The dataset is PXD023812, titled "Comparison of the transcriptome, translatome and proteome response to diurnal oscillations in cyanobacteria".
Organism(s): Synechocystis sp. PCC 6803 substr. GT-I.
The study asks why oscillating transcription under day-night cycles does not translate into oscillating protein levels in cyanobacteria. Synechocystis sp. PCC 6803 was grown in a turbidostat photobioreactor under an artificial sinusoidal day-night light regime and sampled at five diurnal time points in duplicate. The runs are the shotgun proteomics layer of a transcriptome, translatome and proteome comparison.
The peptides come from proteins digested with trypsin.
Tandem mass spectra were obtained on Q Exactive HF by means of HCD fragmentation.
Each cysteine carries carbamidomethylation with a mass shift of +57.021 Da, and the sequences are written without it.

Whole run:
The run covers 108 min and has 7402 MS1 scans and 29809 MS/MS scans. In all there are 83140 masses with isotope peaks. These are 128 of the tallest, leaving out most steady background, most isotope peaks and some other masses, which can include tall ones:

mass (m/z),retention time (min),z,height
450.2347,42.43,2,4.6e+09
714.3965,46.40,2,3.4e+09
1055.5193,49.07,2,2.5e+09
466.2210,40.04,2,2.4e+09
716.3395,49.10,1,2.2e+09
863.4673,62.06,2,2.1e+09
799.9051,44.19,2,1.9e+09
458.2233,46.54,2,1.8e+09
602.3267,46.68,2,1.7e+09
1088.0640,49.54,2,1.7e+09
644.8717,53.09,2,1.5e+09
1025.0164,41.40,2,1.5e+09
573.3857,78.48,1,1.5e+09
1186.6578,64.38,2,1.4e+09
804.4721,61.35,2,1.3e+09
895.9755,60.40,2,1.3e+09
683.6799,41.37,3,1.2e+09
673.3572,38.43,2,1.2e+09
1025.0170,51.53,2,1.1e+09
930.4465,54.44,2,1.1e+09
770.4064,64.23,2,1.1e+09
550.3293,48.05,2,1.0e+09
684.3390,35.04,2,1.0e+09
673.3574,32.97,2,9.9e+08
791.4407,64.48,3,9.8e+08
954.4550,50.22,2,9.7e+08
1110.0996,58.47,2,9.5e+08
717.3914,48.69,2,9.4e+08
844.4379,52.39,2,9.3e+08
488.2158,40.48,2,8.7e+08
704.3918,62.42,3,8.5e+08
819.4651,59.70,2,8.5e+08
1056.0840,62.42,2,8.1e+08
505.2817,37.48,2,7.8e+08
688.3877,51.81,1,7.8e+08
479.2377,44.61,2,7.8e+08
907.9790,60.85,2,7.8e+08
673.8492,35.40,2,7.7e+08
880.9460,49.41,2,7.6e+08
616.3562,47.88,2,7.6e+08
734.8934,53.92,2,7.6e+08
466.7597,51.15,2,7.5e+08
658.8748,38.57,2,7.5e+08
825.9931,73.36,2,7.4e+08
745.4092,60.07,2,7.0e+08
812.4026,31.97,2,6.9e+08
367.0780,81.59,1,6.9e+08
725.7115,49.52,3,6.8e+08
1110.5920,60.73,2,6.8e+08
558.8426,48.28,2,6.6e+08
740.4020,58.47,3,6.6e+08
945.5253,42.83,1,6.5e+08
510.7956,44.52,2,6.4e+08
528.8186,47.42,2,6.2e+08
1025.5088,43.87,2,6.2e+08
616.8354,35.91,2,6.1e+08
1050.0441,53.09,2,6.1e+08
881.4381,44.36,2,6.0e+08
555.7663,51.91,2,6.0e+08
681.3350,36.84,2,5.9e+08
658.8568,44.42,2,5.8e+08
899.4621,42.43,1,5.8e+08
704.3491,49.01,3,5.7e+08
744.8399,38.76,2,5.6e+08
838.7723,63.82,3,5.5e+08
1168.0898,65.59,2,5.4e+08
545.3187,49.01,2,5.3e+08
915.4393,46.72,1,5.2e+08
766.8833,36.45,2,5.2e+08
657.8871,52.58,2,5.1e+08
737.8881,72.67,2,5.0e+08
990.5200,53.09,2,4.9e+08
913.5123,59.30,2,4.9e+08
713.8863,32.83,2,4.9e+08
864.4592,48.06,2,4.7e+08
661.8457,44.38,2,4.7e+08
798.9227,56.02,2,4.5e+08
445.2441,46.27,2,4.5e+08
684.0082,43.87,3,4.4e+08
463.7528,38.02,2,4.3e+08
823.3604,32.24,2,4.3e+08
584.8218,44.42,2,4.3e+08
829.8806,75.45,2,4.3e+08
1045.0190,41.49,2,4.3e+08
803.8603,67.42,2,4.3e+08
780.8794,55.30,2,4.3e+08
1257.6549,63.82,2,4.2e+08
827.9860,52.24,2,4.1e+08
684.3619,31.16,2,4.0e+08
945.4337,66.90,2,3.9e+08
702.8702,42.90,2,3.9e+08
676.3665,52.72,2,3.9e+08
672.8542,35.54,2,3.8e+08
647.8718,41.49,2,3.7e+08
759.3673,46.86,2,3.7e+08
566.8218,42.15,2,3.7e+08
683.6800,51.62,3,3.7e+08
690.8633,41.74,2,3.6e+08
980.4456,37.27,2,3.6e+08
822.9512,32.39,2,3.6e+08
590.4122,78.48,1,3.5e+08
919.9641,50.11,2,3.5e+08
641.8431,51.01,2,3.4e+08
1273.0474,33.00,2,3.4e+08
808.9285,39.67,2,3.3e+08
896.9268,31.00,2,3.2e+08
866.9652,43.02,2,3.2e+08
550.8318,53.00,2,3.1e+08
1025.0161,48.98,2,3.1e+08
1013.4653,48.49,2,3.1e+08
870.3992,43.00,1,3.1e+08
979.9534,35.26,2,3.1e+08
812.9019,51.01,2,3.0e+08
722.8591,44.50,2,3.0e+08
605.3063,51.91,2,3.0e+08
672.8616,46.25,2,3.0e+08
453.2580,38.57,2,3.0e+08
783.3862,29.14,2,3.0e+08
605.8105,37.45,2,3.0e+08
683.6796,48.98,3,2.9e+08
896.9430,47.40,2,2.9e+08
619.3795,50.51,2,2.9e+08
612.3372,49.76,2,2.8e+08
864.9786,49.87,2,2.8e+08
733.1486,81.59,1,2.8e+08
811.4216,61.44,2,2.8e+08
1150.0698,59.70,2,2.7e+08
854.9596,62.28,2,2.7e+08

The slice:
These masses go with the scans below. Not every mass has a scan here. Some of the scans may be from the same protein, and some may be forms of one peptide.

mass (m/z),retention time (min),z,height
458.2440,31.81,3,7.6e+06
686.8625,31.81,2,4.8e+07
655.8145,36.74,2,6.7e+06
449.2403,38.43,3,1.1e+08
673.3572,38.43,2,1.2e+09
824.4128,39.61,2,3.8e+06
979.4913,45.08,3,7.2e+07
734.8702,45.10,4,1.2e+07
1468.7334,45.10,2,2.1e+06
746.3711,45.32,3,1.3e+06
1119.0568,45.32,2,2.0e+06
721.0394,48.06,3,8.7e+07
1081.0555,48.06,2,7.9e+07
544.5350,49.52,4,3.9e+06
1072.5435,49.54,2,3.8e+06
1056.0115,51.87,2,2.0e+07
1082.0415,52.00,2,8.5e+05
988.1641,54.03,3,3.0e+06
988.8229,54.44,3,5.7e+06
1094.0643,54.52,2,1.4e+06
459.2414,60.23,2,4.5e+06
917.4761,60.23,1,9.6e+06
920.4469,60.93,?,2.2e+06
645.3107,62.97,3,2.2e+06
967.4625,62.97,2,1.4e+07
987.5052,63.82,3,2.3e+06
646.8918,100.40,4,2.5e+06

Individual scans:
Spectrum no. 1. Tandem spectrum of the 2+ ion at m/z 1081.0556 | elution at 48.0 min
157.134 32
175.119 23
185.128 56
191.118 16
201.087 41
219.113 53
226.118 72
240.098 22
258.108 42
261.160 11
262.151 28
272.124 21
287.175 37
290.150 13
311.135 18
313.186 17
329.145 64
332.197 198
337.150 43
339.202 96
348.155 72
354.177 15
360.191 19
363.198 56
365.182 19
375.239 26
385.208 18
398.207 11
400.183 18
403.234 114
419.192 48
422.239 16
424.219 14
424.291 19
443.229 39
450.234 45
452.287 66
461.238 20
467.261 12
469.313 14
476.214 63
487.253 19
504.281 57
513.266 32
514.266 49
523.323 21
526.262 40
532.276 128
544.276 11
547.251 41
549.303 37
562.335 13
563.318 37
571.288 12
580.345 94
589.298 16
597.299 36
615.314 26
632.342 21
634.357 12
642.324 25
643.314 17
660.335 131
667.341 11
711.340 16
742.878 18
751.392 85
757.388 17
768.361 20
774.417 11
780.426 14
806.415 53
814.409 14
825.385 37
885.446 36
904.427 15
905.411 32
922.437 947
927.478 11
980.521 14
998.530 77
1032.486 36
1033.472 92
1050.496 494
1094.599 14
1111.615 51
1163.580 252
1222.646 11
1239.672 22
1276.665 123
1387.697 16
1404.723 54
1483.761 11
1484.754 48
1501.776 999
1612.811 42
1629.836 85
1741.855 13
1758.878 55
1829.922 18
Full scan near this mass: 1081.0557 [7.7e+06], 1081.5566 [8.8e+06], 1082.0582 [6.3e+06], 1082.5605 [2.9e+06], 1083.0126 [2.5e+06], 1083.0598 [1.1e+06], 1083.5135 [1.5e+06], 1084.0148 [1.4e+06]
Peptide call: ALFAEQPQLIQPGGNAYTSR
ID confidence: high
Source protein: C-phycocyanin beta subunit (cpcB, Q54714)
What each peak is:
* 157.13 = a2
* 175.12 = y1
* 185.13 = b2
* 191.12 = internal-FA-CO
* 201.09 = internal-AE
* 219.11 = internal-FA
* 226.12 = internal-QP
* 240.10 = internal-EQ-H2O
* 258.11 = internal-EQ
* 261.16 = internal-LF
* 262.15 = y2
* 311.14 = internal-AEQ-H2O
* 329.15 = internal-AEQ
* 332.20 = b3
* 339.20 = internal-PQL
* 348.16 = internal-FAE
* 354.18 = internal-QPQ
* 363.20 = y3
* 375.24 = a4
* 403.23 = b4
* 452.29 = internal-PQLI
* 461.24 = internal-LFAE
* 467.26 = internal-QPQL
* 476.21 = internal-FAEQ
* 504.28 = a5
* 514.27 = b5-H2O
* 526.26 = y4
* 532.28 = b5
* 580.35 = internal-PQLIQ
* 597.30 = y5
* 632.34 = a6
* 642.32 = b6-H2O
* 643.31 = b6-NH3
* 660.34 = b6
* 711.34 = y6
* 742.88 = y14-NH3 2+
* 751.39 = y14 2+
* 757.39 = b7
* 768.36 = y7
* 806.42 = y15-H2O 2+
* 825.39 = y8
* 885.45 = b8
* 904.43 = y9-H2O
* 905.41 = y9-NH3
* 922.44 = y9
* 980.52 = b9-H2O
* 998.53 = b9
* 1032.49 = y10-H2O
* 1033.47 = y10-NH3
* 1050.50 = y10
* 1111.62 = b10
* 1163.58 = y11
* 1222.65 = b11-NH3
* 1239.67 = b11
* 1276.67 = y12
* 1387.70 = y13-NH3
* 1404.72 = y13
* 1483.76 = y14-H2O
* 1484.75 = y14-NH3
* 1501.78 = y14
* 1612.81 = y15-NH3
* 1629.84 = y15
* 1741.86 = y16-NH3
* 1758.88 = y16
* 1829.92 = y17

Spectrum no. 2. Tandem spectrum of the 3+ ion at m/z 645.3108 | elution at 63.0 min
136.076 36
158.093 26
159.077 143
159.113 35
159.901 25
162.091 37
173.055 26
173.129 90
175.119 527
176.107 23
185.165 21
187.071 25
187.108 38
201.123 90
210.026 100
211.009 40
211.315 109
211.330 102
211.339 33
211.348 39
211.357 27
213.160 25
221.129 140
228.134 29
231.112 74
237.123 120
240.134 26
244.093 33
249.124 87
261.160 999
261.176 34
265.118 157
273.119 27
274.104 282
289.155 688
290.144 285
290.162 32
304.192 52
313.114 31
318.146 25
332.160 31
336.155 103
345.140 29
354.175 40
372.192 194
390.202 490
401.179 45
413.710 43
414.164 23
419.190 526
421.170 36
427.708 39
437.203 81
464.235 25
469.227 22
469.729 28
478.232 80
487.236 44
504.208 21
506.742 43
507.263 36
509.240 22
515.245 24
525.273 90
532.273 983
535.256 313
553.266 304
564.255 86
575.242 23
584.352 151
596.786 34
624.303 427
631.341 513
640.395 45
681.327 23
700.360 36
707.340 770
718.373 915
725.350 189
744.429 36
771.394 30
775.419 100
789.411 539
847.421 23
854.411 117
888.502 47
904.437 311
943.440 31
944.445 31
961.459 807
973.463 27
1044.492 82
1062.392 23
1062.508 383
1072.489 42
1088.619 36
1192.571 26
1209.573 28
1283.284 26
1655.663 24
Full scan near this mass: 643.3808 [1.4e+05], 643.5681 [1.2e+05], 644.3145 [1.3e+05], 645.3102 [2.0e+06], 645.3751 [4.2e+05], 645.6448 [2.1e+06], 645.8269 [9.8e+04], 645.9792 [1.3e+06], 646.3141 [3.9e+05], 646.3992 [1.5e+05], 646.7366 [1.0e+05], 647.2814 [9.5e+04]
Peptide call: (+26)-YVTYATFTGDASVLEDR
ID confidence: fairly high
Source protein: C-phycocyanin beta subunit (cpcB, Q54714)
What each peak is:
* 136.08 = imm(Y)
* 158.09 = y1-NH3
* 159.08 = internal-TG
* 159.11 = internal-SV-CO
* 162.09 = a1
* 173.06 = internal-GD
* 173.13 = internal-VT-CO
* 175.12 = y1
* 185.17 = internal-VL-CO
* 187.07 = internal-DA
* 187.11 = internal-SV
* 201.12 = internal-VT
* 213.16 = internal-VL
* 221.13 = internal-TF-CO
* 231.11 = internal-TF-H2O
* 237.12 = internal-TY-CO
* 244.09 = internal-GDA
* 249.12 = internal-TF
* 261.16 = a2
* 265.12 = internal-TY
* 273.12 = y2-NH3
* 274.10 = internal-TGD
* 289.16 = b2
* 290.14 = y2
* 318.15 = internal-TYA-H2O
* 336.16 = internal-TYA
* 345.14 = internal-TGDA
* 372.19 = b3-H2O
* 390.20 = b3
* 401.18 = y3-H2O
* 419.19 = y3
* 421.17 = internal-FTGD
* 437.20 = internal-TYAT
* 515.25 = y4-NH3
* 525.27 = a4
* 532.27 = y4
* 535.26 = b4-H2O
* 553.27 = b4
* 624.30 = b5
* 631.34 = y5
* 700.36 = y6-H2O
* 707.34 = b6-H2O
* 718.37 = y6
* 725.35 = b6
* 771.39 = y7-H2O
* 789.41 = y7
* 854.41 = b7-H2O
* 904.44 = y8
* 943.44 = y9-H2O
* 944.45 = y9-H2O iso1
* 961.46 = y9
* 973.46 = b8
* 1044.49 = y10-H2O
* 1062.51 = y10
* 1209.57 = y11

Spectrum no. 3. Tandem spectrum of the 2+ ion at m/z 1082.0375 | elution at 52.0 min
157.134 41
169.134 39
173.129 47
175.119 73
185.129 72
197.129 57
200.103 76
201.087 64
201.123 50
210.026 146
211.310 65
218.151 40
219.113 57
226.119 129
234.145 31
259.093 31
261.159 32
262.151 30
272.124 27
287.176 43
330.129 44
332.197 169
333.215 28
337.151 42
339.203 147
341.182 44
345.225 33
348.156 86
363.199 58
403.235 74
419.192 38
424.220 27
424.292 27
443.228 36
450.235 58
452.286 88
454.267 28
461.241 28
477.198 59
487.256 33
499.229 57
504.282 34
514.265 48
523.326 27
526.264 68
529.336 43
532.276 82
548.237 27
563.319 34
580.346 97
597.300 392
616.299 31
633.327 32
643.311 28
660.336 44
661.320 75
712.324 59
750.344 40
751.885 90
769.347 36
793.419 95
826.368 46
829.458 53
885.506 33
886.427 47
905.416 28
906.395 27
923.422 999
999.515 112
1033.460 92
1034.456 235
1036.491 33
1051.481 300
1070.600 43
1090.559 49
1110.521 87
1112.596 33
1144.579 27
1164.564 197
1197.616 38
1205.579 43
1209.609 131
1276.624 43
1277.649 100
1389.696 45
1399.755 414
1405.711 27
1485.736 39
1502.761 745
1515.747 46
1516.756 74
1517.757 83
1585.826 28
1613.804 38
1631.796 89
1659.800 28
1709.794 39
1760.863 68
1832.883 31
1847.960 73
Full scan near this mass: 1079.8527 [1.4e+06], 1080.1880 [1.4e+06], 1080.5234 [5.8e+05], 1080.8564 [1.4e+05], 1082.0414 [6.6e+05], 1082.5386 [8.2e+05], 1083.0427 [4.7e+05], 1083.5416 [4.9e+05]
Against scan 1, the neutral mass is about 1.96 Da heavier. Recurring here: that scan's b3, b4, b5, y1, y2, y3, y4 and y5. Moved by the same mass: scan 1's y15 to 1631.80.
Peptide call: ALFAEQ(deam)PQLIQPGGN(deam)AYTSR
ID confidence: high
Source protein: C-phycocyanin beta subunit (cpcB, Q54714)
What each peak is:
* 157.13 = a2
* 175.12 = y1
* 185.13 = b2
* 201.09 = internal-AE
* 219.11 = internal-FA
* 226.12 = internal-PQ
* 259.09 = internal-EQ(deam)
* 261.16 = internal-LF
* 262.15 = y2
* 330.13 = internal-AEQ(deam)
* 332.20 = b3
* 339.20 = internal-PQL
* 348.16 = internal-FAE
* 363.20 = y3
* 403.24 = b4
* 452.29 = internal-PQLI
* 461.24 = internal-LFAE
* 477.20 = internal-FAEQ(deam)
* 504.28 = a5
* 514.27 = b5-H2O
* 526.26 = y4
* 532.28 = b5
* 580.35 = internal-PQLIQ
* 597.30 = y5
* 633.33 = a6
* 643.31 = b6-H2O
* 661.32 = b6
* 712.32 = y6
* 751.89 = y14 2+
* 769.35 = y7
* 826.37 = y8
* 886.43 = b8
* 905.42 = y9-H2O
* 906.40 = y9-NH3
* 923.42 = y9
* 999.52 = b9
* 1034.46 = y10-NH3
* 1051.48 = y10
* 1112.60 = b10
* 1164.56 = y11
* 1277.65 = y12
* 1405.71 = y13
* 1485.74 = y14-NH3
* 1502.76 = y14
* 1613.80 = y15-H2O
* 1631.80 = y15

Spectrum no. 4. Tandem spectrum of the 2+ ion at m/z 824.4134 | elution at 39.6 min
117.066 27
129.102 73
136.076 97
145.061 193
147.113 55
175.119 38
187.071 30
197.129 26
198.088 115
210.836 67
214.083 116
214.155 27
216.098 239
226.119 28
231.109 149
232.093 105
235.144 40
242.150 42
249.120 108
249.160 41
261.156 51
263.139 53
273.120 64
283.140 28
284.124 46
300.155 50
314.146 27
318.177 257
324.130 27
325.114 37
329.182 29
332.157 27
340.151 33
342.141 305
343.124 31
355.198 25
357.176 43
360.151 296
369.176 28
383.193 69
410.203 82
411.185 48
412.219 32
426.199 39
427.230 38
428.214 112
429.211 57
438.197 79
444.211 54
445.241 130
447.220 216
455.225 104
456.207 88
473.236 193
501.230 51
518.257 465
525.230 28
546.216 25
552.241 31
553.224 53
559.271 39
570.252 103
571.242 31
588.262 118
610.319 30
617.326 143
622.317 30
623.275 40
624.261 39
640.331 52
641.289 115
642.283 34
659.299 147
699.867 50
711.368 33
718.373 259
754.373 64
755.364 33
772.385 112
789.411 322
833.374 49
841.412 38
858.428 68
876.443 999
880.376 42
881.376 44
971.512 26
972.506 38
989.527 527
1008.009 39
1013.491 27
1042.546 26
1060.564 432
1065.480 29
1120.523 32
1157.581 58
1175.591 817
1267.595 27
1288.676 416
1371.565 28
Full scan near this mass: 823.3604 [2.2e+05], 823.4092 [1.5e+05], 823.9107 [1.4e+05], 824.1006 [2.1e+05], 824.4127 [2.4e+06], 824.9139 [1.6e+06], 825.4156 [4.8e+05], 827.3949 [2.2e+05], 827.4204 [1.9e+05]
Peptide call: SGSQLDALSATVAEGNK
ID confidence: high
Source protein: C-phycocyanin beta subunit (cpcB, Q54714)
What each peak is:
* 117.07 = a2
* 129.10 = y1-H2O
* 145.06 = b2
* 147.11 = y1
* 187.07 = internal-DA
* 198.09 = internal-SQ-H2O
* 214.08 = b3-H2O
* 214.16 = internal-QL-CO
* 216.10 = internal-SQ
* 232.09 = b3
* 242.15 = internal-QL
* 261.16 = y2
* 273.12 = internal-GSQ
* 300.16 = internal-LDA
* 318.18 = y3
* 329.18 = internal-SQL
* 332.16 = a4
* 342.14 = b4-H2O
* 343.12 = b4-NH3
* 357.18 = internal-QLD
* 360.15 = b4
* 428.21 = internal-QLDA
* 429.21 = y4-H2O
* 444.21 = internal-SQLD
* 445.24 = a5
* 447.22 = y4
* 455.23 = b5-H2O
* 456.21 = b5-NH3
* 473.24 = b5
* 501.23 = y5-NH3
* 518.26 = y5
* 570.25 = b6-H2O
* 571.24 = b6-NH3
* 588.26 = b6
* 617.33 = y6
* 641.29 = b7-H2O
* 659.30 = b7
* 699.87 = y14-H2O 2+
* 718.37 = y7
* 754.37 = b8-H2O
* 755.36 = b8-NH3
* 772.39 = b8
* 789.41 = y8
* 841.41 = b9-H2O
* 858.43 = y9-H2O
* 876.44 = y9
* 971.51 = y10-H2O
* 972.51 = y10-NH3
* 989.53 = y10
* 1013.49 = b11-H2O
* 1042.55 = y11-H2O
* 1060.56 = y11
* 1157.58 = y12-H2O
* 1175.59 = y12
* 1288.68 = y13

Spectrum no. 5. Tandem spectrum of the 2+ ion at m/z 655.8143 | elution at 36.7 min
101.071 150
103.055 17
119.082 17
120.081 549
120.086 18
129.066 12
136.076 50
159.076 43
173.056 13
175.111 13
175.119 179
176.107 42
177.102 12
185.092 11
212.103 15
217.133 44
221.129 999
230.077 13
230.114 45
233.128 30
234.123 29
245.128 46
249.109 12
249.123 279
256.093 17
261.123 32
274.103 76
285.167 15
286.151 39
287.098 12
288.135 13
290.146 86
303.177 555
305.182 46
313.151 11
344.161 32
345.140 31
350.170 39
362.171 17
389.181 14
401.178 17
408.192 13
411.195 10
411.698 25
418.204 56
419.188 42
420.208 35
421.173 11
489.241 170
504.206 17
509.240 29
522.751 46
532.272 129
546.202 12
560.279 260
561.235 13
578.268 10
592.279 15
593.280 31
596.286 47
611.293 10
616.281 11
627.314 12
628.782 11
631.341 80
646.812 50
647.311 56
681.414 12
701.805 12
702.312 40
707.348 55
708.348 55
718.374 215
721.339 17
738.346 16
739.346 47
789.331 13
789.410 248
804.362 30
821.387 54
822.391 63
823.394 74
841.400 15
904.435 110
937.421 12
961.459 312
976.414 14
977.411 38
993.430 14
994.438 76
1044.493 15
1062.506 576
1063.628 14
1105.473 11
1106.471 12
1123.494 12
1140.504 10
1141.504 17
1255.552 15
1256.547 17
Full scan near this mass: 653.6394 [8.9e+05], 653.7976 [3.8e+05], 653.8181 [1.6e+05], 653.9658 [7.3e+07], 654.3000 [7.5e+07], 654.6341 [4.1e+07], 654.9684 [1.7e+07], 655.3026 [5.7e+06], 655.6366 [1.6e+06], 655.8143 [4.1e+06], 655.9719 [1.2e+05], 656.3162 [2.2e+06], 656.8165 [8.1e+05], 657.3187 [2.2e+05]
Against scan 2, the neutral mass is about 623.30 Da lighter. The peaks in common include scan 2's y3, y4, y5, y6, y7, y8, y9 and y10. Moved by the same mass: that scan's b8 to 350.17 (b3 here).
Peptide call: TFTGDASVLEDR
ID confidence: high
Source protein: C-phycocyanin beta subunit (cpcB, Q54714)
What each peak is:
* 120.08 = imm(F)
* 159.08 = internal-TG
* 173.06 = internal-GD
* 175.12 = y1
* 221.13 = a2
* 249.12 = b2
* 256.09 = internal-TGD-H2O
* 274.10 = internal-TGD
* 290.15 = y2
* 345.14 = internal-TGDA
* 350.17 = b3
* 389.18 = b4-H2O
* 401.18 = y3-H2O
* 419.19 = y3
* 421.17 = internal-FTGD
* 504.21 = b5-H2O
* 522.75 = y10-H2O 2+
* 532.27 = y4
* 596.29 = y11-H2O 2+
* 631.34 = y5
* 646.81 = precursor-H2O 2+
* 647.31 = precursor-H2O 2+ iso1
* 718.37 = y6
* 789.41 = y7
* 904.44 = y8
* 961.46 = y9
* 1044.49 = y10-H2O
* 1062.51 = y10

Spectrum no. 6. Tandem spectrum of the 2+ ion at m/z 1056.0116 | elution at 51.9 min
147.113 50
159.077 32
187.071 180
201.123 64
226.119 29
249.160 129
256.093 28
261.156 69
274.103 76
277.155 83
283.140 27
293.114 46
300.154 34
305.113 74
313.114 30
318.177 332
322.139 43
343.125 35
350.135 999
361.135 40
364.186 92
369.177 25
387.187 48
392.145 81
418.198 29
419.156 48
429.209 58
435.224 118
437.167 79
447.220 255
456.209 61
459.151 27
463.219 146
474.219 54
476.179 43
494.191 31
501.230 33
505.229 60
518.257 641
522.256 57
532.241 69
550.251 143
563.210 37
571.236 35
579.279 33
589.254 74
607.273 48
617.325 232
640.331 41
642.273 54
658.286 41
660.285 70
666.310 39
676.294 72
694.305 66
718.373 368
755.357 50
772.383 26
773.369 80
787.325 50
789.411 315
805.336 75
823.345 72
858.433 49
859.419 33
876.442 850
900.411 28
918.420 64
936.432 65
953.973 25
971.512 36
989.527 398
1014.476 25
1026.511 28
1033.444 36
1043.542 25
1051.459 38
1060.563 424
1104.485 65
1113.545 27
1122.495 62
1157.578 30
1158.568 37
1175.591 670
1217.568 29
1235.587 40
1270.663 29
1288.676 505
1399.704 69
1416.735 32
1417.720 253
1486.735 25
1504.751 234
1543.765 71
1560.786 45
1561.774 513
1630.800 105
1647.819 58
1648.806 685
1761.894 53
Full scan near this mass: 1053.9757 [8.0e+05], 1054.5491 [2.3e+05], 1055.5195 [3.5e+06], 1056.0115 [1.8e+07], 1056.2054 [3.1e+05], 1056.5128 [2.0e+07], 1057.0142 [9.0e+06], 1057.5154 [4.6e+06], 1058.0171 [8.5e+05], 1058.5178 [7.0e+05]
Relative to scan 4, the neutral mass is about 463.20 Da heavier. The peaks in common include scan 4's y6, y7, y8, y9, y10, y11, y12 and y13. Shifted by that mass: scan 4's b4 to 823.35 (b8 here), b5 to 936.43 (b9 here), b6 to 1051.46 (b10 here), b7 to 1122.50 (b11 here), b8 to 1235.59 (b12 here).
Peptide call: GEYLSGSQ(deam)LDALSATVAEGNK
ID confidence: high
Source protein: C-phycocyanin beta subunit (cpcB, Q54714)
What each peak is:
* 147.11 = y1
* 159.08 = a2
* 187.07 = b2
* 201.12 = internal-LS
* 249.16 = internal-YL-CO
* 256.09 = internal-GSQ(deam)-H2O
* 261.16 = y2
* 274.10 = internal-GSQ(deam)
* 277.16 = internal-YL
* 293.11 = internal-EY
* 300.15 = internal-LDA
* 318.18 = y3
* 322.14 = a3
* 350.14 = b3
* 361.14 = internal-SGSQ(deam)
* 364.19 = internal-YLS
* 387.19 = internal-GSQ(deam)L
* 429.21 = y4-H2O
* 435.22 = a4
* 447.22 = y4
* 463.22 = b4
* 501.23 = y5-NH3
* 518.26 = y5
* 522.26 = a5
* 532.24 = b5-H2O
* 550.25 = b5
* 579.28 = a6
* 607.27 = b6
* 617.33 = y6
* 666.31 = a7
* 676.29 = b7-H2O
* 694.31 = b7
* 718.37 = y7
* 772.38 = y8-NH3
* 789.41 = y8
* 805.34 = b8-H2O
* 823.35 = b8
* 858.43 = y9-H2O
* 859.42 = y9-NH3
* 876.44 = y9
* 918.42 = b9-H2O
* 936.43 = b9
* 953.97 = y19-H2O 2+
* 971.51 = y10-H2O
* 989.53 = y10
* 1033.44 = b10-H2O
* 1043.54 = y11-NH3
* 1051.46 = b10
* 1060.56 = y11
* 1104.49 = b11-H2O
* 1122.50 = b11
* 1157.58 = y12-H2O
* 1158.57 = y12-NH3
* 1175.59 = y12
* 1217.57 = b12-H2O
* 1235.59 = b12
* 1270.66 = y13-H2O
* 1288.68 = y13
* 1399.70 = y14-H2O
* 1417.72 = y14
* 1486.74 = y15-H2O
* 1504.75 = y15
* 1543.77 = y16-H2O
* 1561.77 = y16
* 1630.80 = y17-H2O
* 1648.81 = y17
* 1761.89 = y18

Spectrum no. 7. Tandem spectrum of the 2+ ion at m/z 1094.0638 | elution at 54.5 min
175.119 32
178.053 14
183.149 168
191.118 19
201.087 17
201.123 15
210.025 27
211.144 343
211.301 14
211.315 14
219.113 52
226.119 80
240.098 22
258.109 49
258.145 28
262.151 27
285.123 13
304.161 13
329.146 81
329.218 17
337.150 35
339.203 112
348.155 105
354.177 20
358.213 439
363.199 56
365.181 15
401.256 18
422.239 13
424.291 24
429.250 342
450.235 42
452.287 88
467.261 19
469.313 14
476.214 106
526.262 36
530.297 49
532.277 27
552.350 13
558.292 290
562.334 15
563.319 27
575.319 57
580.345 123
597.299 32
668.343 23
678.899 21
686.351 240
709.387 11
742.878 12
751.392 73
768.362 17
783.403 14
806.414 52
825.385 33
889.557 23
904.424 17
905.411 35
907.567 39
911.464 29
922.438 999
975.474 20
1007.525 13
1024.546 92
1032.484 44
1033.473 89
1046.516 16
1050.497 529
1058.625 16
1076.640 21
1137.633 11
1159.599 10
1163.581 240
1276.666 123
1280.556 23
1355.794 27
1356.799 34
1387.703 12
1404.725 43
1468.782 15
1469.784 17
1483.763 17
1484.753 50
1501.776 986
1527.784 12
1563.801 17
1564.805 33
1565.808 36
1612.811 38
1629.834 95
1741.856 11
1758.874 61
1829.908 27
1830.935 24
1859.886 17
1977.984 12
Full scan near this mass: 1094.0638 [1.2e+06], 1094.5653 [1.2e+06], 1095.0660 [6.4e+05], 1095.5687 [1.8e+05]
Relative to scan 1, this peptide measures about 26.02 Da heavier. Recurring here: that scan's y11, y12, y13, y14, y14 2+, y15, y16 and y17. Moved by the same mass: that scan's b2 to 211.14, b3 to 358.21, b4 to 429.25, b5 to 558.29, b6 to 686.35.
Peptide call: (+26)-ALFAEQPQLIQPGGNAYTSR
ID confidence: fairly high
Source protein: C-phycocyanin beta subunit (cpcB, Q54714)
What each peak is:
* 175.12 = y1
* 183.15 = a2
* 191.12 = internal-FA-CO
* 201.09 = internal-AE
* 211.14 = b2
* 219.11 = internal-FA
* 226.12 = internal-QP
* 240.10 = internal-EQ-H2O
* 258.11 = internal-EQ
* 262.15 = y2
* 329.15 = internal-AEQ
* 339.20 = internal-PQL
* 348.16 = internal-FAE
* 354.18 = internal-QPQ
* 358.21 = b3
* 363.20 = y3
* 401.26 = a4
* 429.25 = b4
* 452.29 = internal-PQLI
* 467.26 = internal-QPQL
* 476.21 = internal-FAEQ
* 526.26 = y4
* 530.30 = a5
* 558.29 = b5
* 580.35 = internal-PQLIQ
* 597.30 = y5
* 668.34 = b6-H2O
* 686.35 = b6
* 742.88 = y14-NH3 2+
* 751.39 = y14 2+
* 768.36 = y7
* 783.40 = b7
* 806.41 = y15-H2O 2+
* 825.39 = y8
* 904.42 = y9-H2O
* 905.41 = y9-NH3
* 911.46 = b8
* 922.44 = y9
* 1007.53 = b9-NH3
* 1024.55 = b9
* 1032.48 = y10-H2O
* 1033.47 = y10-NH3
* 1050.50 = y10
* 1137.63 = b10
* 1163.58 = y11
* 1276.67 = y12
* 1387.70 = y13-NH3
* 1404.73 = y13
* 1483.76 = y14-H2O
* 1484.75 = y14-NH3
* 1501.78 = y14
* 1612.81 = y15-NH3
* 1629.83 = y15
* 1741.86 = y16-NH3
* 1758.87 = y16
* 1829.91 = y17

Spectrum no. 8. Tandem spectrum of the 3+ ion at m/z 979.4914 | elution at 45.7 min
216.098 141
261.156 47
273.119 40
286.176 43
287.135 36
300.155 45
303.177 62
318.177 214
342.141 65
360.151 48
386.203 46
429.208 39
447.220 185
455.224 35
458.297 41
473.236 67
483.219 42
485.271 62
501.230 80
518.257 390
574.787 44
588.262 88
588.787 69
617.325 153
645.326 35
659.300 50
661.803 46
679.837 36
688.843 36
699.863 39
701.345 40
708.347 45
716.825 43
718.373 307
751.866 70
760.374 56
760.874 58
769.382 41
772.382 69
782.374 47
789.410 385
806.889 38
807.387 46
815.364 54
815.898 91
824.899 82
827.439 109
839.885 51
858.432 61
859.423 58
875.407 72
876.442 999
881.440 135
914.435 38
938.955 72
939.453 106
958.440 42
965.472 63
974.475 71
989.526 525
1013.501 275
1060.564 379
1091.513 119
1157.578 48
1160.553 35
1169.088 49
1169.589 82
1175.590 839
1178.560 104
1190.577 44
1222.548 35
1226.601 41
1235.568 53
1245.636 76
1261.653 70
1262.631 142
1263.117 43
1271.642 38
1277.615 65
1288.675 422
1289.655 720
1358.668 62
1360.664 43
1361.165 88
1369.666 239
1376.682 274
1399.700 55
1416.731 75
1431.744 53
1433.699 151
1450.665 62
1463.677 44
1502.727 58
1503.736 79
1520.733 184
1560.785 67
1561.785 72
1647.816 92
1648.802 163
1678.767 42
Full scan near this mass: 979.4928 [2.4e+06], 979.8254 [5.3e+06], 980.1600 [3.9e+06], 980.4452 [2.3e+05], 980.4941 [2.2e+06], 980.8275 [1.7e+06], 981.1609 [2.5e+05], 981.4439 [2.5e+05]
Against scan 4, this peptide measures about 1288.64 Da heavier. The peaks in common include scan 4's y6, y7, y8, y9, y10, y11, y12 and y13. Shifted by that mass: that scan's b2 to 1433.70 (b14 here), b3 to 1520.73 (b15 here), b4 to 1648.80 (b16 here).
Peptide call: VVSQADARGEYLSGSQLDALSATVAEGNK
ID confidence: high
Source protein: C-phycocyanin beta subunit (cpcB, Q54714)
What each peak is:
* 216.10 = internal-SQ
* 261.16 = y2
* 273.12 = internal-GSQ
* 286.18 = b3
* 287.14 = internal-SQA
* 300.16 = internal-LDA
* 318.18 = y3
* 360.15 = internal-SGSQ
* 386.20 = y8-H2O 2+
* 429.21 = y4-H2O
* 447.22 = y4
* 485.27 = b5
* 501.23 = y5-NH3
* 518.26 = y5
* 588.79 = b11 2+
* 617.33 = y6
* 645.33 = b12 2+
* 679.84 = b13-H2O 2+
* 688.84 = b13 2+
* 699.86 = y14-H2O 2+
* 701.35 = y7-NH3
* 708.35 = b14-H2O 2+
* 718.37 = y7
* 751.87 = b15-H2O 2+
* 760.87 = b15 2+
* 772.38 = y8-NH3
* 789.41 = y8
* 815.90 = b16-H2O 2+
* 824.90 = b16 2+
* 827.44 = b8
* 858.43 = y9-H2O
* 859.42 = y9-NH3
* 876.44 = y9
* 881.44 = b17 2+
* 938.96 = b18 2+
* 939.45 = b18 2+ iso1
* 965.47 = b19-H2O 2+
* 974.48 = b19 2+
* 989.53 = y10
* 1013.50 = b10
* 1060.56 = y11
* 1157.58 = y12-H2O
* 1169.09 = y23 2+
* 1169.59 = y23 2+ iso1
* 1175.59 = y12
* 1226.60 = y24 2+
* 1245.64 = b25 2+
* 1261.65 = a12
* 1271.64 = b12-H2O
* 1288.68 = y13
* 1289.66 = b12
* 1358.67 = b13-H2O
* 1360.66 = y27-H2O 2+
* 1361.17 = y27-H2O 2+ iso1
* 1369.67 = y27 2+
* 1376.68 = b13
* 1399.70 = y14-NH3
* 1416.73 = y14
* 1433.70 = b14
* 1502.73 = b15-H2O
* 1503.74 = b15-H2O iso1
* 1520.73 = b15
* 1560.79 = y16
* 1561.79 = y16 iso1
* 1647.82 = y17
* 1648.80 = b16

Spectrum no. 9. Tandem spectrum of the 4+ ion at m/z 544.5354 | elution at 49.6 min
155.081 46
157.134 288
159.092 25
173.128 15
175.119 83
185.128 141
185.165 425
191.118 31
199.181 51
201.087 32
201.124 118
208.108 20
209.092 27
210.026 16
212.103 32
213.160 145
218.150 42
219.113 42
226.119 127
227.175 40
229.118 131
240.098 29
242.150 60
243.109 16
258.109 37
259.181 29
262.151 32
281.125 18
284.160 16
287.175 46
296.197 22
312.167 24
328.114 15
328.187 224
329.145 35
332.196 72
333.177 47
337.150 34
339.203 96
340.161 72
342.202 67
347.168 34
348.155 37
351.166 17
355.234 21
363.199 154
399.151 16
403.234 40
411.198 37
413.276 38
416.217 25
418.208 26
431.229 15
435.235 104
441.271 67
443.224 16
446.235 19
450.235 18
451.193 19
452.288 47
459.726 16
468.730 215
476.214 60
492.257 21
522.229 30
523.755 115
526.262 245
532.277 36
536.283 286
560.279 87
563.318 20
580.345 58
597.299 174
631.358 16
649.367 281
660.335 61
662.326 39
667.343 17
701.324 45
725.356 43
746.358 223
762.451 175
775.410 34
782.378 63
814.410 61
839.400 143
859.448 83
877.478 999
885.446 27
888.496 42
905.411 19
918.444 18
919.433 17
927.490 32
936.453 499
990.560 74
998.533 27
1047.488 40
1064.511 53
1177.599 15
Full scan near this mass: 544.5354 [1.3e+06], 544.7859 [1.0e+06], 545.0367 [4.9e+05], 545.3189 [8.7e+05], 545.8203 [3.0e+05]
Peptide call: no reliable match

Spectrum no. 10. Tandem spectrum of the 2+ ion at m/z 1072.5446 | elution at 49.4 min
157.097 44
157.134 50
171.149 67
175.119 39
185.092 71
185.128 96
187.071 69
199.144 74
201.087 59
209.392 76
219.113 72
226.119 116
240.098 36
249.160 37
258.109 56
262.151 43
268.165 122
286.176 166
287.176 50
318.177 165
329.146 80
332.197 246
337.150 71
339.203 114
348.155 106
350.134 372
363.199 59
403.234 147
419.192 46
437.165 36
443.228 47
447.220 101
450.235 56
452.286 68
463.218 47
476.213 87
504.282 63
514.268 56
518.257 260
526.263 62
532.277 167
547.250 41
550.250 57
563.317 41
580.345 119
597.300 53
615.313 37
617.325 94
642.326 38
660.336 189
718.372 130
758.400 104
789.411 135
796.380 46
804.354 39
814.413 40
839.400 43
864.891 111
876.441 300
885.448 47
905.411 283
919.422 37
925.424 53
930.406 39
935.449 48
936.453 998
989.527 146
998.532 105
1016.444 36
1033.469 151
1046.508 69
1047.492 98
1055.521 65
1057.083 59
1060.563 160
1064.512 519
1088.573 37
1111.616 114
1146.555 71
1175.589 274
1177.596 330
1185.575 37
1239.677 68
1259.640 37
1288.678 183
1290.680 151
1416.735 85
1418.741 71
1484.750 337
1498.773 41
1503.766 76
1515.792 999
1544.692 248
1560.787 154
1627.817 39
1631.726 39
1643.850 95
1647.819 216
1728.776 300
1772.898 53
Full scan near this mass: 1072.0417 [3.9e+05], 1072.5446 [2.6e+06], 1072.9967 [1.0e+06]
Compared with scan 1, the neutral mass is about 17.02 Da lighter. The peaks in common include that scan's b9, b10, b11, y1, y2, y3, y4 and y5. Moved by the same mass: that scan's y9 to 905.41, y10 to 1033.47, y11 to 1146.56, y12 to 1259.64, y14 to 1484.75.
Peptide call: ALFAEQPQLIQPGGN(-nh3)AYTSR
ID confidence: medium
Source protein: C-phycocyanin beta subunit (cpcB, Q54714), if the peptide is right
What each peak is:
* 157.13 = a2
* 175.12 = y1
* 185.13 = b2
* 262.15 = y2
* 329.15 = internal-AEQ
* 332.20 = b3
* 339.20 = internal-PQL
* 348.16 = internal-FAE
* 363.20 = y3
* 403.23 = b4
* 452.29 = internal-PQLI
* 476.21 = internal-FAEQ
* 504.28 = a5
* 514.27 = b5-H2O
* 526.26 = y4
* 532.28 = b5
* 580.35 = internal-PQLIQ
* 597.30 = y5
* 642.33 = b6-H2O
* 660.34 = b6
* 885.45 = b8
* 905.41 = y9
* 998.53 = b9
* 1016.44 = y10-NH3
* 1033.47 = y10
* 1111.62 = b10
* 1146.56 = y11
* 1239.68 = b11
* 1259.64 = y12
* 1484.75 = y14

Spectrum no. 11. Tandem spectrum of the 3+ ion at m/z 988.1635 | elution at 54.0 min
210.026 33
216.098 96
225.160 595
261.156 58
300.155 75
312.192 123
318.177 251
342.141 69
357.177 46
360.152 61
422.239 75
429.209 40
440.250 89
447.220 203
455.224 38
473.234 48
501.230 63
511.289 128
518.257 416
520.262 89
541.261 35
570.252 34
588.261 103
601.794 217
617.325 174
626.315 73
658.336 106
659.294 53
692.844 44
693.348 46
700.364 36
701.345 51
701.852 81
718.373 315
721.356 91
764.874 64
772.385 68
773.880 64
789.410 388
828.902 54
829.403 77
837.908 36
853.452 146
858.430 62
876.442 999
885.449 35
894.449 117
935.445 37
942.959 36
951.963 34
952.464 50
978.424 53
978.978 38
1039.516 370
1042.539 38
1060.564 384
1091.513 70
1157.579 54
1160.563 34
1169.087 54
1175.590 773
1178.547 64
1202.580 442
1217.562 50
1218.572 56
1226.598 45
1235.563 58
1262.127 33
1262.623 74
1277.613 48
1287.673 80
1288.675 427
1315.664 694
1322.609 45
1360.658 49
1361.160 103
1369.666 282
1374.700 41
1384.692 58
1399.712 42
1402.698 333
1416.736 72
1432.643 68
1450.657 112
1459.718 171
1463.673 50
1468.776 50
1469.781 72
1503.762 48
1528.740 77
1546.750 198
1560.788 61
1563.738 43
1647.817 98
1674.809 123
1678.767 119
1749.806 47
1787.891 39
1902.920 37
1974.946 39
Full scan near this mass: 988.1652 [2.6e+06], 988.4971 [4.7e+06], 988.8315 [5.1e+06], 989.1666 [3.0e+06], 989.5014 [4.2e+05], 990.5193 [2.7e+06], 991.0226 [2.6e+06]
Against scan 8, this peptide measures about 26.02 Da heavier. The peaks in common include that scan's y12, y13, y14, y16, y17, y23 2+, y24 2+ and y27 2+. Shifted by that mass, divided by the ion's charge: scan 8's b3 to 312.19, b5 to 511.29, b8 to 853.45, b10 to 1039.52, b11 2+ to 601.79.
Peptide call: (+26)-VVSQADARGEYLSGSQLDALSATVAEGNK
ID confidence: low
Source protein: C-phycocyanin beta subunit (cpcB, Q54714), if the peptide is right
What each peak is:
* 216.10 = internal-SQ
* 225.16 = b2
* 261.16 = y2
* 300.16 = internal-LDA
* 312.19 = b3
* 318.18 = y3
* 357.18 = internal-QLD
* 360.15 = internal-SGSQ
* 422.24 = b4-H2O
* 429.21 = y4-H2O
* 440.25 = b4
* 447.22 = y4
* 501.23 = y5-NH3
* 511.29 = b5
* 518.26 = y5
* 520.26 = b10 2+
* 601.79 = b11 2+
* 617.33 = y6
* 626.32 = b6
* 658.34 = b12 2+
* 692.84 = b13-H2O 2+
* 693.35 = b13-H2O 2+ iso1
* 700.36 = y7-H2O
* 701.35 = y7-NH3
* 701.85 = b13 2+
* 718.37 = y7
* 721.36 = b14-H2O 2+
* 764.87 = b15-H2O 2+
* 772.39 = y8-NH3
* 773.88 = b15 2+
* 789.41 = y8
* 828.90 = b16-H2O 2+
* 829.40 = b16-NH3 2+
* 837.91 = b16 2+
* 853.45 = b8
* 858.43 = y9-H2O
* 876.44 = y9
* 885.45 = b17-H2O 2+
* 894.45 = b17 2+
* 942.96 = b18-H2O 2+
* 951.96 = b18 2+
* 952.46 = b18 2+ iso1
* 978.98 = b19-NH3 2+
* 1039.52 = b10
* 1060.56 = y11
* 1157.58 = y12-H2O
* 1169.09 = y23 2+
* 1175.59 = y12
* 1202.58 = b11
* 1226.60 = y24 2+
* 1262.13 = y25 2+
* 1262.62 = y25 2+ iso1
* 1287.67 = a12
* 1288.68 = y13
* 1315.66 = b12
* 1360.66 = y27-H2O 2+
* 1361.16 = y27-NH3 2+
* 1369.67 = y27 2+
* 1374.70 = a13
* 1384.69 = b13-H2O
* 1399.71 = y14-NH3
* 1402.70 = b13
* 1416.74 = y14
* 1459.72 = b14
* 1503.76 = y15
* 1528.74 = b15-H2O
* 1546.75 = b15
* 1560.79 = y16
* 1647.82 = y17
* 1674.81 = b16
* 1787.89 = b17
* 1902.92 = b18

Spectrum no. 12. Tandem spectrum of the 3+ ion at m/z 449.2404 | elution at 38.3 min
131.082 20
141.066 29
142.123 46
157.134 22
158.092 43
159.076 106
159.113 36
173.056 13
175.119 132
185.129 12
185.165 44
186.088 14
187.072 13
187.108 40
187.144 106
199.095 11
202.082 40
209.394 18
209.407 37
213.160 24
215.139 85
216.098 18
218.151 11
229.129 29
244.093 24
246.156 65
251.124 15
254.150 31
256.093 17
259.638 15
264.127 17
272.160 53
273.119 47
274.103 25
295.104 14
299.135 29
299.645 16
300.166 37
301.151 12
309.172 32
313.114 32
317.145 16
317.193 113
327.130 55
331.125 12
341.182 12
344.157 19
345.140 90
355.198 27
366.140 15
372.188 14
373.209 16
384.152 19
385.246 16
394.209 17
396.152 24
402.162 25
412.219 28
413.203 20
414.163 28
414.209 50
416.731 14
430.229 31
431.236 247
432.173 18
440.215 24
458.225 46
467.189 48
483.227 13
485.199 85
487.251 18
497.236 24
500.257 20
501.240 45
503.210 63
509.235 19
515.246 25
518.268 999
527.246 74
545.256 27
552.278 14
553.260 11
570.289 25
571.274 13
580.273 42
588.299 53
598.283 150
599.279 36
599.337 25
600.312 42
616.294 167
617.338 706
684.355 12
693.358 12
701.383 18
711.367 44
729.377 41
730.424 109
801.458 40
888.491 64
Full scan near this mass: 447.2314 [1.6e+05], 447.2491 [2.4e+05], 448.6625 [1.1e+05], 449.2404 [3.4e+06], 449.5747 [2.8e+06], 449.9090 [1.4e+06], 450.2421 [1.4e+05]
Peptide call: ITGN(deam)ASAIVSNAAR
ID confidence: high
Source protein: C-phycocyanin beta subunit (cpcB, Q54714)
What each peak is:
* 131.08 = internal-TG-CO
* 141.07 = internal-TG-H2O
* 157.13 = internal-AI-CO
* 158.09 = y1-NH3
* 159.08 = internal-TG
* 159.11 = internal-VS-CO
* 173.06 = internal-GN(deam)
* 175.12 = y1
* 185.13 = internal-AI
* 185.17 = internal-IV-CO
* 186.09 = internal-NA
* 187.07 = internal-N(deam)A
* 187.11 = internal-VS
* 187.14 = a2
* 202.08 = internal-SN
* 213.16 = internal-IV
* 215.14 = b2
* 229.13 = y2-NH3
* 244.09 = internal-GN(deam)A
* 246.16 = y2
* 251.12 = y5-NH3 2+
* 254.15 = b3-H2O
* 256.09 = internal-TGN(deam)-H2O
* 259.64 = y5 2+
* 272.16 = b3
* 273.12 = internal-SNA
* 274.10 = internal-TGN(deam)
* 300.17 = y3-NH3
* 301.15 = internal-VSN
* 309.17 = y6 2+
* 317.19 = y3
* 331.13 = internal-GN(deam)AS
* 344.16 = internal-SNAA
* 345.14 = internal-TGN(deam)A
* 372.19 = internal-VSNA
* 414.21 = y4-NH3
* 430.23 = a5
* 431.24 = y4
* 440.22 = b5-H2O
* 458.23 = b5
* 500.26 = y5-H2O
* 501.24 = y5-NH3
* 518.27 = y5
* 527.25 = b6-H2O
* 545.26 = b6
* 588.30 = a7
* 598.28 = b7-H2O
* 600.31 = y6-NH3
* 616.29 = b7
* 617.34 = y6
* 701.38 = a8
* 711.37 = b8-H2O
* 729.38 = b8
* 730.42 = y7
* 801.46 = y8
* 888.49 = y9

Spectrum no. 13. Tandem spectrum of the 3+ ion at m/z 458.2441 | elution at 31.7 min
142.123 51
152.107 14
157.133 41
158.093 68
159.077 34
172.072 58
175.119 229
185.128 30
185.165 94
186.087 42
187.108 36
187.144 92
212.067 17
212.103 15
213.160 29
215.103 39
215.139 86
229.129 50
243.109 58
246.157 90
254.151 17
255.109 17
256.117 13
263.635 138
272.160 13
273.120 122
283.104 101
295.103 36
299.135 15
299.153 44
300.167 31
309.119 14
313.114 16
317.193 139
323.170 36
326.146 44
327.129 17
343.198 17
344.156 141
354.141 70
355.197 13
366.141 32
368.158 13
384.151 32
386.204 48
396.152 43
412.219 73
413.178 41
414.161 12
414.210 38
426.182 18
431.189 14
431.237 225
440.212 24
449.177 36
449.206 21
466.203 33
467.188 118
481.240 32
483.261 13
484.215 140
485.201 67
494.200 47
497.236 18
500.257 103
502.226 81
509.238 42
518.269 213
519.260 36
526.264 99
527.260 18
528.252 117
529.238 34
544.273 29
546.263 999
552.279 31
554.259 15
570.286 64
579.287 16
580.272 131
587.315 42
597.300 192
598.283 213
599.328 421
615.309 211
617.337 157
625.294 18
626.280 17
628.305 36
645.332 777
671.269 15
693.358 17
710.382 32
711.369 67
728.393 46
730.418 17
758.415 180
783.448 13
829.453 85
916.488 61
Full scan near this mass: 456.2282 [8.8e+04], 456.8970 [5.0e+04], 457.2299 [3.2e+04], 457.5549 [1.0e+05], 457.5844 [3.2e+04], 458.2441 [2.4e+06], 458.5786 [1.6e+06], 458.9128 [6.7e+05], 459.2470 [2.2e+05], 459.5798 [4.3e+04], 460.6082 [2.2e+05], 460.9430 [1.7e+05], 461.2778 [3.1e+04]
Against scan 12, the neutral mass is about 27.01 Da heavier. Shared peaks include scan 12's b2, b3, y1, y2, y3 and y4.
Peptide call: ITGNASAIVS(fo)NAAR
ID confidence: fairly high
Source protein: C-phycocyanin beta subunit (cpcB, Q54714)
What each peak is:
* 157.13 = internal-AI-CO
* 158.09 = y1-NH3
* 159.08 = internal-TG
* 172.07 = internal-GN
* 175.12 = y1
* 185.13 = internal-AI
* 185.17 = internal-IV-CO
* 186.09 = internal-NA
* 187.11 = internal-VS(fo)-CO
* 187.14 = a2
* 213.16 = internal-IV
* 215.10 = internal-VS(fo)
* 215.14 = b2
* 229.13 = y2-NH3
* 243.11 = internal-GNA
* 246.16 = y2
* 254.15 = b3-H2O
* 255.11 = internal-TGN-H2O
* 272.16 = b3
* 273.12 = internal-TGN
* 300.17 = y3-NH3
* 317.19 = y3
* 323.17 = y6 2+
* 343.20 = internal-ASAI
* 344.16 = internal-TGNA
* 386.20 = b4
* 414.21 = y4-NH3
* 431.24 = y4
* 440.21 = b5-NH3
* 526.26 = b6-H2O
* 528.25 = y5-H2O
* 529.24 = y5-NH3
* 544.27 = b6
* 546.26 = y5
* 587.32 = a7
* 597.30 = b7-H2O
* 598.28 = b7-NH3
* 615.31 = b7
* 628.31 = y6-NH3
* 645.33 = y6
* 710.38 = b8-H2O
* 711.37 = b8-NH3
* 728.39 = b8
* 758.42 = y7
* 829.45 = y8
* 916.49 = y9

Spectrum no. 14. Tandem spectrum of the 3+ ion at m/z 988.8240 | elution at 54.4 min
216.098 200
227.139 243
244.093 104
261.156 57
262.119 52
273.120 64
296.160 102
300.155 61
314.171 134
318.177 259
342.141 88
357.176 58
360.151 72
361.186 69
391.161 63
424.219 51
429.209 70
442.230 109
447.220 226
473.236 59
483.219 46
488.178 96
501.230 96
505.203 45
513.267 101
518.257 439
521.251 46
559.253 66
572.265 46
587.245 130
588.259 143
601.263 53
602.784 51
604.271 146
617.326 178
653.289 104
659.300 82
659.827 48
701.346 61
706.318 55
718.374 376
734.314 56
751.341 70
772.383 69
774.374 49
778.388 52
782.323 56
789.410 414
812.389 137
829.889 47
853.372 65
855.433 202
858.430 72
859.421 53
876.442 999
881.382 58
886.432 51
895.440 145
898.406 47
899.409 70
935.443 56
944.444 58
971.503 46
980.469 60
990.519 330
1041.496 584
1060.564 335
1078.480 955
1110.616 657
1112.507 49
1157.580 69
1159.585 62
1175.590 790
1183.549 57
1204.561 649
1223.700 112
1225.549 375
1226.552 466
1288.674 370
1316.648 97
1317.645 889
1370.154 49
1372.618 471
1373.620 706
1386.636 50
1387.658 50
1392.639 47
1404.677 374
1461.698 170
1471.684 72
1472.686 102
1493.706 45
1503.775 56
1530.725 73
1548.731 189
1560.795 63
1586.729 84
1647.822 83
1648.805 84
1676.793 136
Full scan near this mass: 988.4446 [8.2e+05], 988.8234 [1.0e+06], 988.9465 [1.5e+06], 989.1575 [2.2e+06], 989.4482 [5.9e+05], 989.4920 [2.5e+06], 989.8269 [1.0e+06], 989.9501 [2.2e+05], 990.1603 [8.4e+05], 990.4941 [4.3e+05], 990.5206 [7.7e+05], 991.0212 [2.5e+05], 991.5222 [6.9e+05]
Compared with scan 8, the neutral mass is about 28.00 Da heavier. Shared peaks include scan 8's y7, y8, y9, y11, y12, y13, y16 and y17. Moved by the same mass, divided by the ion's charge: scan 8's b3 to 314.17, b5 to 513.27, b8 to 855.43, b10 to 1041.50, b11 2+ to 602.78.
Peptide call: (fo)-VVSQADARGEYLSGSQLDALSATVAEGNK
ID confidence: low
Runners-up: VVS(fo)QADARGEYLSGSQLDALSATVAEGNK (very low)
Too few site-determining ions to place the modification firmly.
Source protein: C-phycocyanin beta subunit (cpcB, Q54714), if the peptide is right
What each peak is for the leading candidate:
* 216.10 = internal-SQ
* 227.14 = b2
* 261.16 = y2
* 273.12 = internal-GSQ
* 296.16 = b3-H2O
* 300.16 = internal-LDA
* 314.17 = b3
* 318.18 = y3
* 357.18 = internal-QLD
* 360.15 = internal-SGSQ
* 424.22 = b4-H2O
* 429.21 = y4-H2O
* 442.23 = b4
* 447.22 = y4
* 501.23 = y5-NH3
* 513.27 = b5
* 518.26 = y5
* 521.25 = b10 2+
* 602.78 = b11 2+
* 617.33 = y6
* 701.35 = y7-NH3
* 718.37 = y7
* 772.38 = y8-NH3
* 789.41 = y8
* 829.89 = b16-H2O 2+
* 855.43 = b8
* 858.43 = y9-H2O
* 859.42 = y9-NH3
* 876.44 = y9
* 886.43 = b17-H2O 2+
* 895.44 = b17 2+
* 944.44 = b18-NH3 2+
* 1041.50 = b10
* 1060.56 = y11
* 1157.58 = y12-H2O
* 1175.59 = y12
* 1204.56 = b11
* 1288.67 = y13
* 1317.65 = b12
* 1387.66 = b13-NH3
* 1404.68 = b13
* 1461.70 = b14
* 1503.78 = y15
* 1530.73 = b15-H2O
* 1548.73 = b15
* 1560.80 = y16
* 1647.82 = y17
* 1648.81 = a16
* 1676.79 = b16

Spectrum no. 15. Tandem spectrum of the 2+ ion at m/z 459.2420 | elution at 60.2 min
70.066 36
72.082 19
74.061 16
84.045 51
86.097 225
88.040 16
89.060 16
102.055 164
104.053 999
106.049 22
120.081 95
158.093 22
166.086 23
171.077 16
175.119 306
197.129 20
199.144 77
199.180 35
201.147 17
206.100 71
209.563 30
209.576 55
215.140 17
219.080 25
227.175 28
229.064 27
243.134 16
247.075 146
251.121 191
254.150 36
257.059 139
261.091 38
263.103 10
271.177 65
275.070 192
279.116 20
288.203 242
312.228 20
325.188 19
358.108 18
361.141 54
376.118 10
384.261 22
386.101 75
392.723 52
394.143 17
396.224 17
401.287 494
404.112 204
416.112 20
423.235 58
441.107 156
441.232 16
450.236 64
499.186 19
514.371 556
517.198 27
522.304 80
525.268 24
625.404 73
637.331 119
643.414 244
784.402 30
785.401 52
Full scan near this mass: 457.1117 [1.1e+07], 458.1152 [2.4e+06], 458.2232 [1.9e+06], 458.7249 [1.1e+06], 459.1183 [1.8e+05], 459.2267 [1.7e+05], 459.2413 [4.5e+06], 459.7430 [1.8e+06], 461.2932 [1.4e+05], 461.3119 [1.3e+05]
Peptide call: (fo)-DMEIILR
ID confidence: fairly high
Source protein: C-phycocyanin beta subunit (cpcB, Q54714)
What each peak is:
* 84.05 = imm(E-H2O)
* 86.10 = imm(L/I)
* 88.04 = imm(D)
* 102.06 = imm(E)
* 104.05 = imm(M)
* 158.09 = y1-NH3
* 175.12 = y1
* 199.18 = internal-II-CO
* 215.14 = internal-EI-CO
* 227.18 = internal-II
* 243.13 = internal-EI
* 247.08 = a2
* 257.06 = b2-H2O
* 261.09 = internal-ME
* 271.18 = y2-NH3
* 275.07 = b2
* 288.20 = y2
* 376.12 = a3
* 384.26 = y3-NH3
* 386.10 = b3-H2O
* 401.29 = y3
* 404.11 = b3
* 450.24 = precursor-H2O 2+
* 499.19 = b4-H2O
* 514.37 = y4
* 517.20 = b4
* 625.40 = y5-H2O
* 643.41 = y5

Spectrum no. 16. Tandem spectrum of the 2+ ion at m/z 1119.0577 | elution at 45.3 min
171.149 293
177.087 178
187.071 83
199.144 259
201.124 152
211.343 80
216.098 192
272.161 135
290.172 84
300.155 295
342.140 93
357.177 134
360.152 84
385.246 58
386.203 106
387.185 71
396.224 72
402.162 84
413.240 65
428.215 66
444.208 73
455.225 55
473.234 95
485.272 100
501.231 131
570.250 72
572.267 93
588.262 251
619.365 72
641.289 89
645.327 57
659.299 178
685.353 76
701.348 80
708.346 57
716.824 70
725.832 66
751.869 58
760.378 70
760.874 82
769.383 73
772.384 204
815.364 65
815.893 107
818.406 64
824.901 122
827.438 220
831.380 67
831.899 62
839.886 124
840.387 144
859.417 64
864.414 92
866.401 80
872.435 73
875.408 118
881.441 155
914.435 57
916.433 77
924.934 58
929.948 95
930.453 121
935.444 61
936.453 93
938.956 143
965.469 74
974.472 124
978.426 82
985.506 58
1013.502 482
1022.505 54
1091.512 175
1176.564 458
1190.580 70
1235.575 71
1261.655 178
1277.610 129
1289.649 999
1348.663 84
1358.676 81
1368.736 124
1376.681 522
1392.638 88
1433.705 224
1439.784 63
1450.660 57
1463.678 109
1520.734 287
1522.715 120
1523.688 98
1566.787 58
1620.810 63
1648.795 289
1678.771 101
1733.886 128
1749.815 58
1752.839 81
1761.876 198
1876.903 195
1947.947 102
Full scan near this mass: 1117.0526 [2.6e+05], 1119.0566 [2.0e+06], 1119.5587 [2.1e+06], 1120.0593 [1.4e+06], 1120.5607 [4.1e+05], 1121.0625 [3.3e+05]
Relative to scan 8, the neutral mass is about 699.35 Da lighter. Shared peaks include scan 8's b14, b15, b15 2+, b16, b16 2+, b17 2+, b18 2+ and b19 2+. Moved by the same mass: scan 8's y9 to 177.09 (y2 here), y10 to 290.17 (y3 here).
Peptide call: VVSQADARGEYLSGSQLDALSA
ID confidence: high
Source protein: C-phycocyanin beta subunit (cpcB, Q54714)
What each peak is:
* 171.15 = a2
* 177.09 = y2
* 187.07 = internal-AD
* 199.14 = b2
* 201.12 = internal-LS
* 216.10 = internal-SQ
* 272.16 = y3-H2O
* 290.17 = y3
* 300.16 = internal-LDA
* 357.18 = internal-QLD
* 360.15 = internal-SGSQ
* 386.20 = internal-VSQA
* 387.19 = internal-DALS
* 396.22 = b4-H2O
* 402.16 = internal-SQAD
* 413.24 = internal-LDAL
* 428.22 = internal-QLDA
* 444.21 = internal-SQLD
* 485.27 = b5
* 645.33 = b12 2+
* 708.35 = b14-H2O 2+
* 751.87 = b15-H2O 2+
* 760.87 = b15 2+
* 815.89 = b16-H2O 2+
* 824.90 = b16 2+
* 827.44 = b8
* 872.44 = b17-H2O 2+
* 881.44 = b17 2+
* 929.95 = b18-H2O 2+
* 930.45 = y10-H2O
* 938.96 = b18 2+
* 965.47 = b19-H2O 2+
* 974.47 = b19 2+
* 985.51 = a10
* 1013.50 = b10
* 1022.51 = b20-NH3 2+
* 1176.56 = b11
* 1261.66 = a12
* 1289.65 = b12
* 1358.68 = b13-H2O
* 1376.68 = b13
* 1433.71 = b14
* 1520.73 = b15
* 1566.79 = y15
* 1648.80 = b16
* 1733.89 = a17
* 1752.84 = y17
* 1761.88 = b17
* 1876.90 = b18
* 1947.95 = b19

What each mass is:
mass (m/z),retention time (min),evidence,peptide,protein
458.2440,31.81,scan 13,ITGNASAIVS(fo)NAAR,cpcB
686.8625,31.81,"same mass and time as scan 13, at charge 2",ITGNASAIVS(fo)NAAR,cpcB
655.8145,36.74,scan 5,TFTGDASVLEDR,cpcB
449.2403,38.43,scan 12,ITGN(deam)ASAIVSNAAR,cpcB
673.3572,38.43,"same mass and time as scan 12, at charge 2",ITGN(deam)ASAIVSNAAR,cpcB
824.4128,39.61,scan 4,SGSQLDALSATVAEGNK,cpcB
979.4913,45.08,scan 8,VVSQADARGEYLSGSQLDALSATVAEGNK,cpcB
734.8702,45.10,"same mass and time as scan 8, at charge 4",VVSQADARGEYLSGSQLDALSATVAEGNK,cpcB
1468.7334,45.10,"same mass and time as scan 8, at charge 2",VVSQADARGEYLSGSQLDALSATVAEGNK,cpcB
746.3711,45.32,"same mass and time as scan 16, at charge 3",VVSQADARGEYLSGSQLDALSA,cpcB
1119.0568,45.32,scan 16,VVSQADARGEYLSGSQLDALSA,cpcB
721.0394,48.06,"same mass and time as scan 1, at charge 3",ALFAEQPQLIQPGGNAYTSR,cpcB
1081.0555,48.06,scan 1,ALFAEQPQLIQPGGNAYTSR,cpcB
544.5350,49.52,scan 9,no label,-
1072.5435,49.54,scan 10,ALFAEQPQLIQPGGN(-nh3)AYTSR (uncertain),"cpcB, if the peptide is right"
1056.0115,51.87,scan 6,GEYLSGSQ(deam)LDALSATVAEGNK,cpcB
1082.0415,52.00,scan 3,ALFAEQ(deam)PQLIQPGGN(deam)AYTSR,cpcB
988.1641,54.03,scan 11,(+26)-VVSQADARGEYLSGSQLDALSATVAEGNK (uncertain),"cpcB, if the peptide is right"
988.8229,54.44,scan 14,(fo)-VVSQADARGEYLSGSQLDALSATVAEGNK (uncertain),"cpcB, if the peptide is right"
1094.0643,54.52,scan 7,(+26)-ALFAEQPQLIQPGGNAYTSR,cpcB
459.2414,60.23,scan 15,(fo)-DMEIILR,cpcB
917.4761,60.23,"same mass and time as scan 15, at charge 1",(fo)-DMEIILR,cpcB
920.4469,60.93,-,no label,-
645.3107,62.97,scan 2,(+26)-YVTYATFTGDASVLEDR,cpcB
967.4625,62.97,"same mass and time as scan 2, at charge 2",(+26)-YVTYATFTGDASVLEDR,cpcB
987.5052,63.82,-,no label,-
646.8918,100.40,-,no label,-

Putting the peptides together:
- Scans 1, 2, 3, 4, 5, 6, 7, 8, 12, 13, 15 and 16: 9 peptides of C-phycocyanin beta subunit (cpcB, Q54714). These scans cover residues 8-36, 44-77 and 85-108 of its 172 residues. Scans 10, 11 and 14 may belong here too.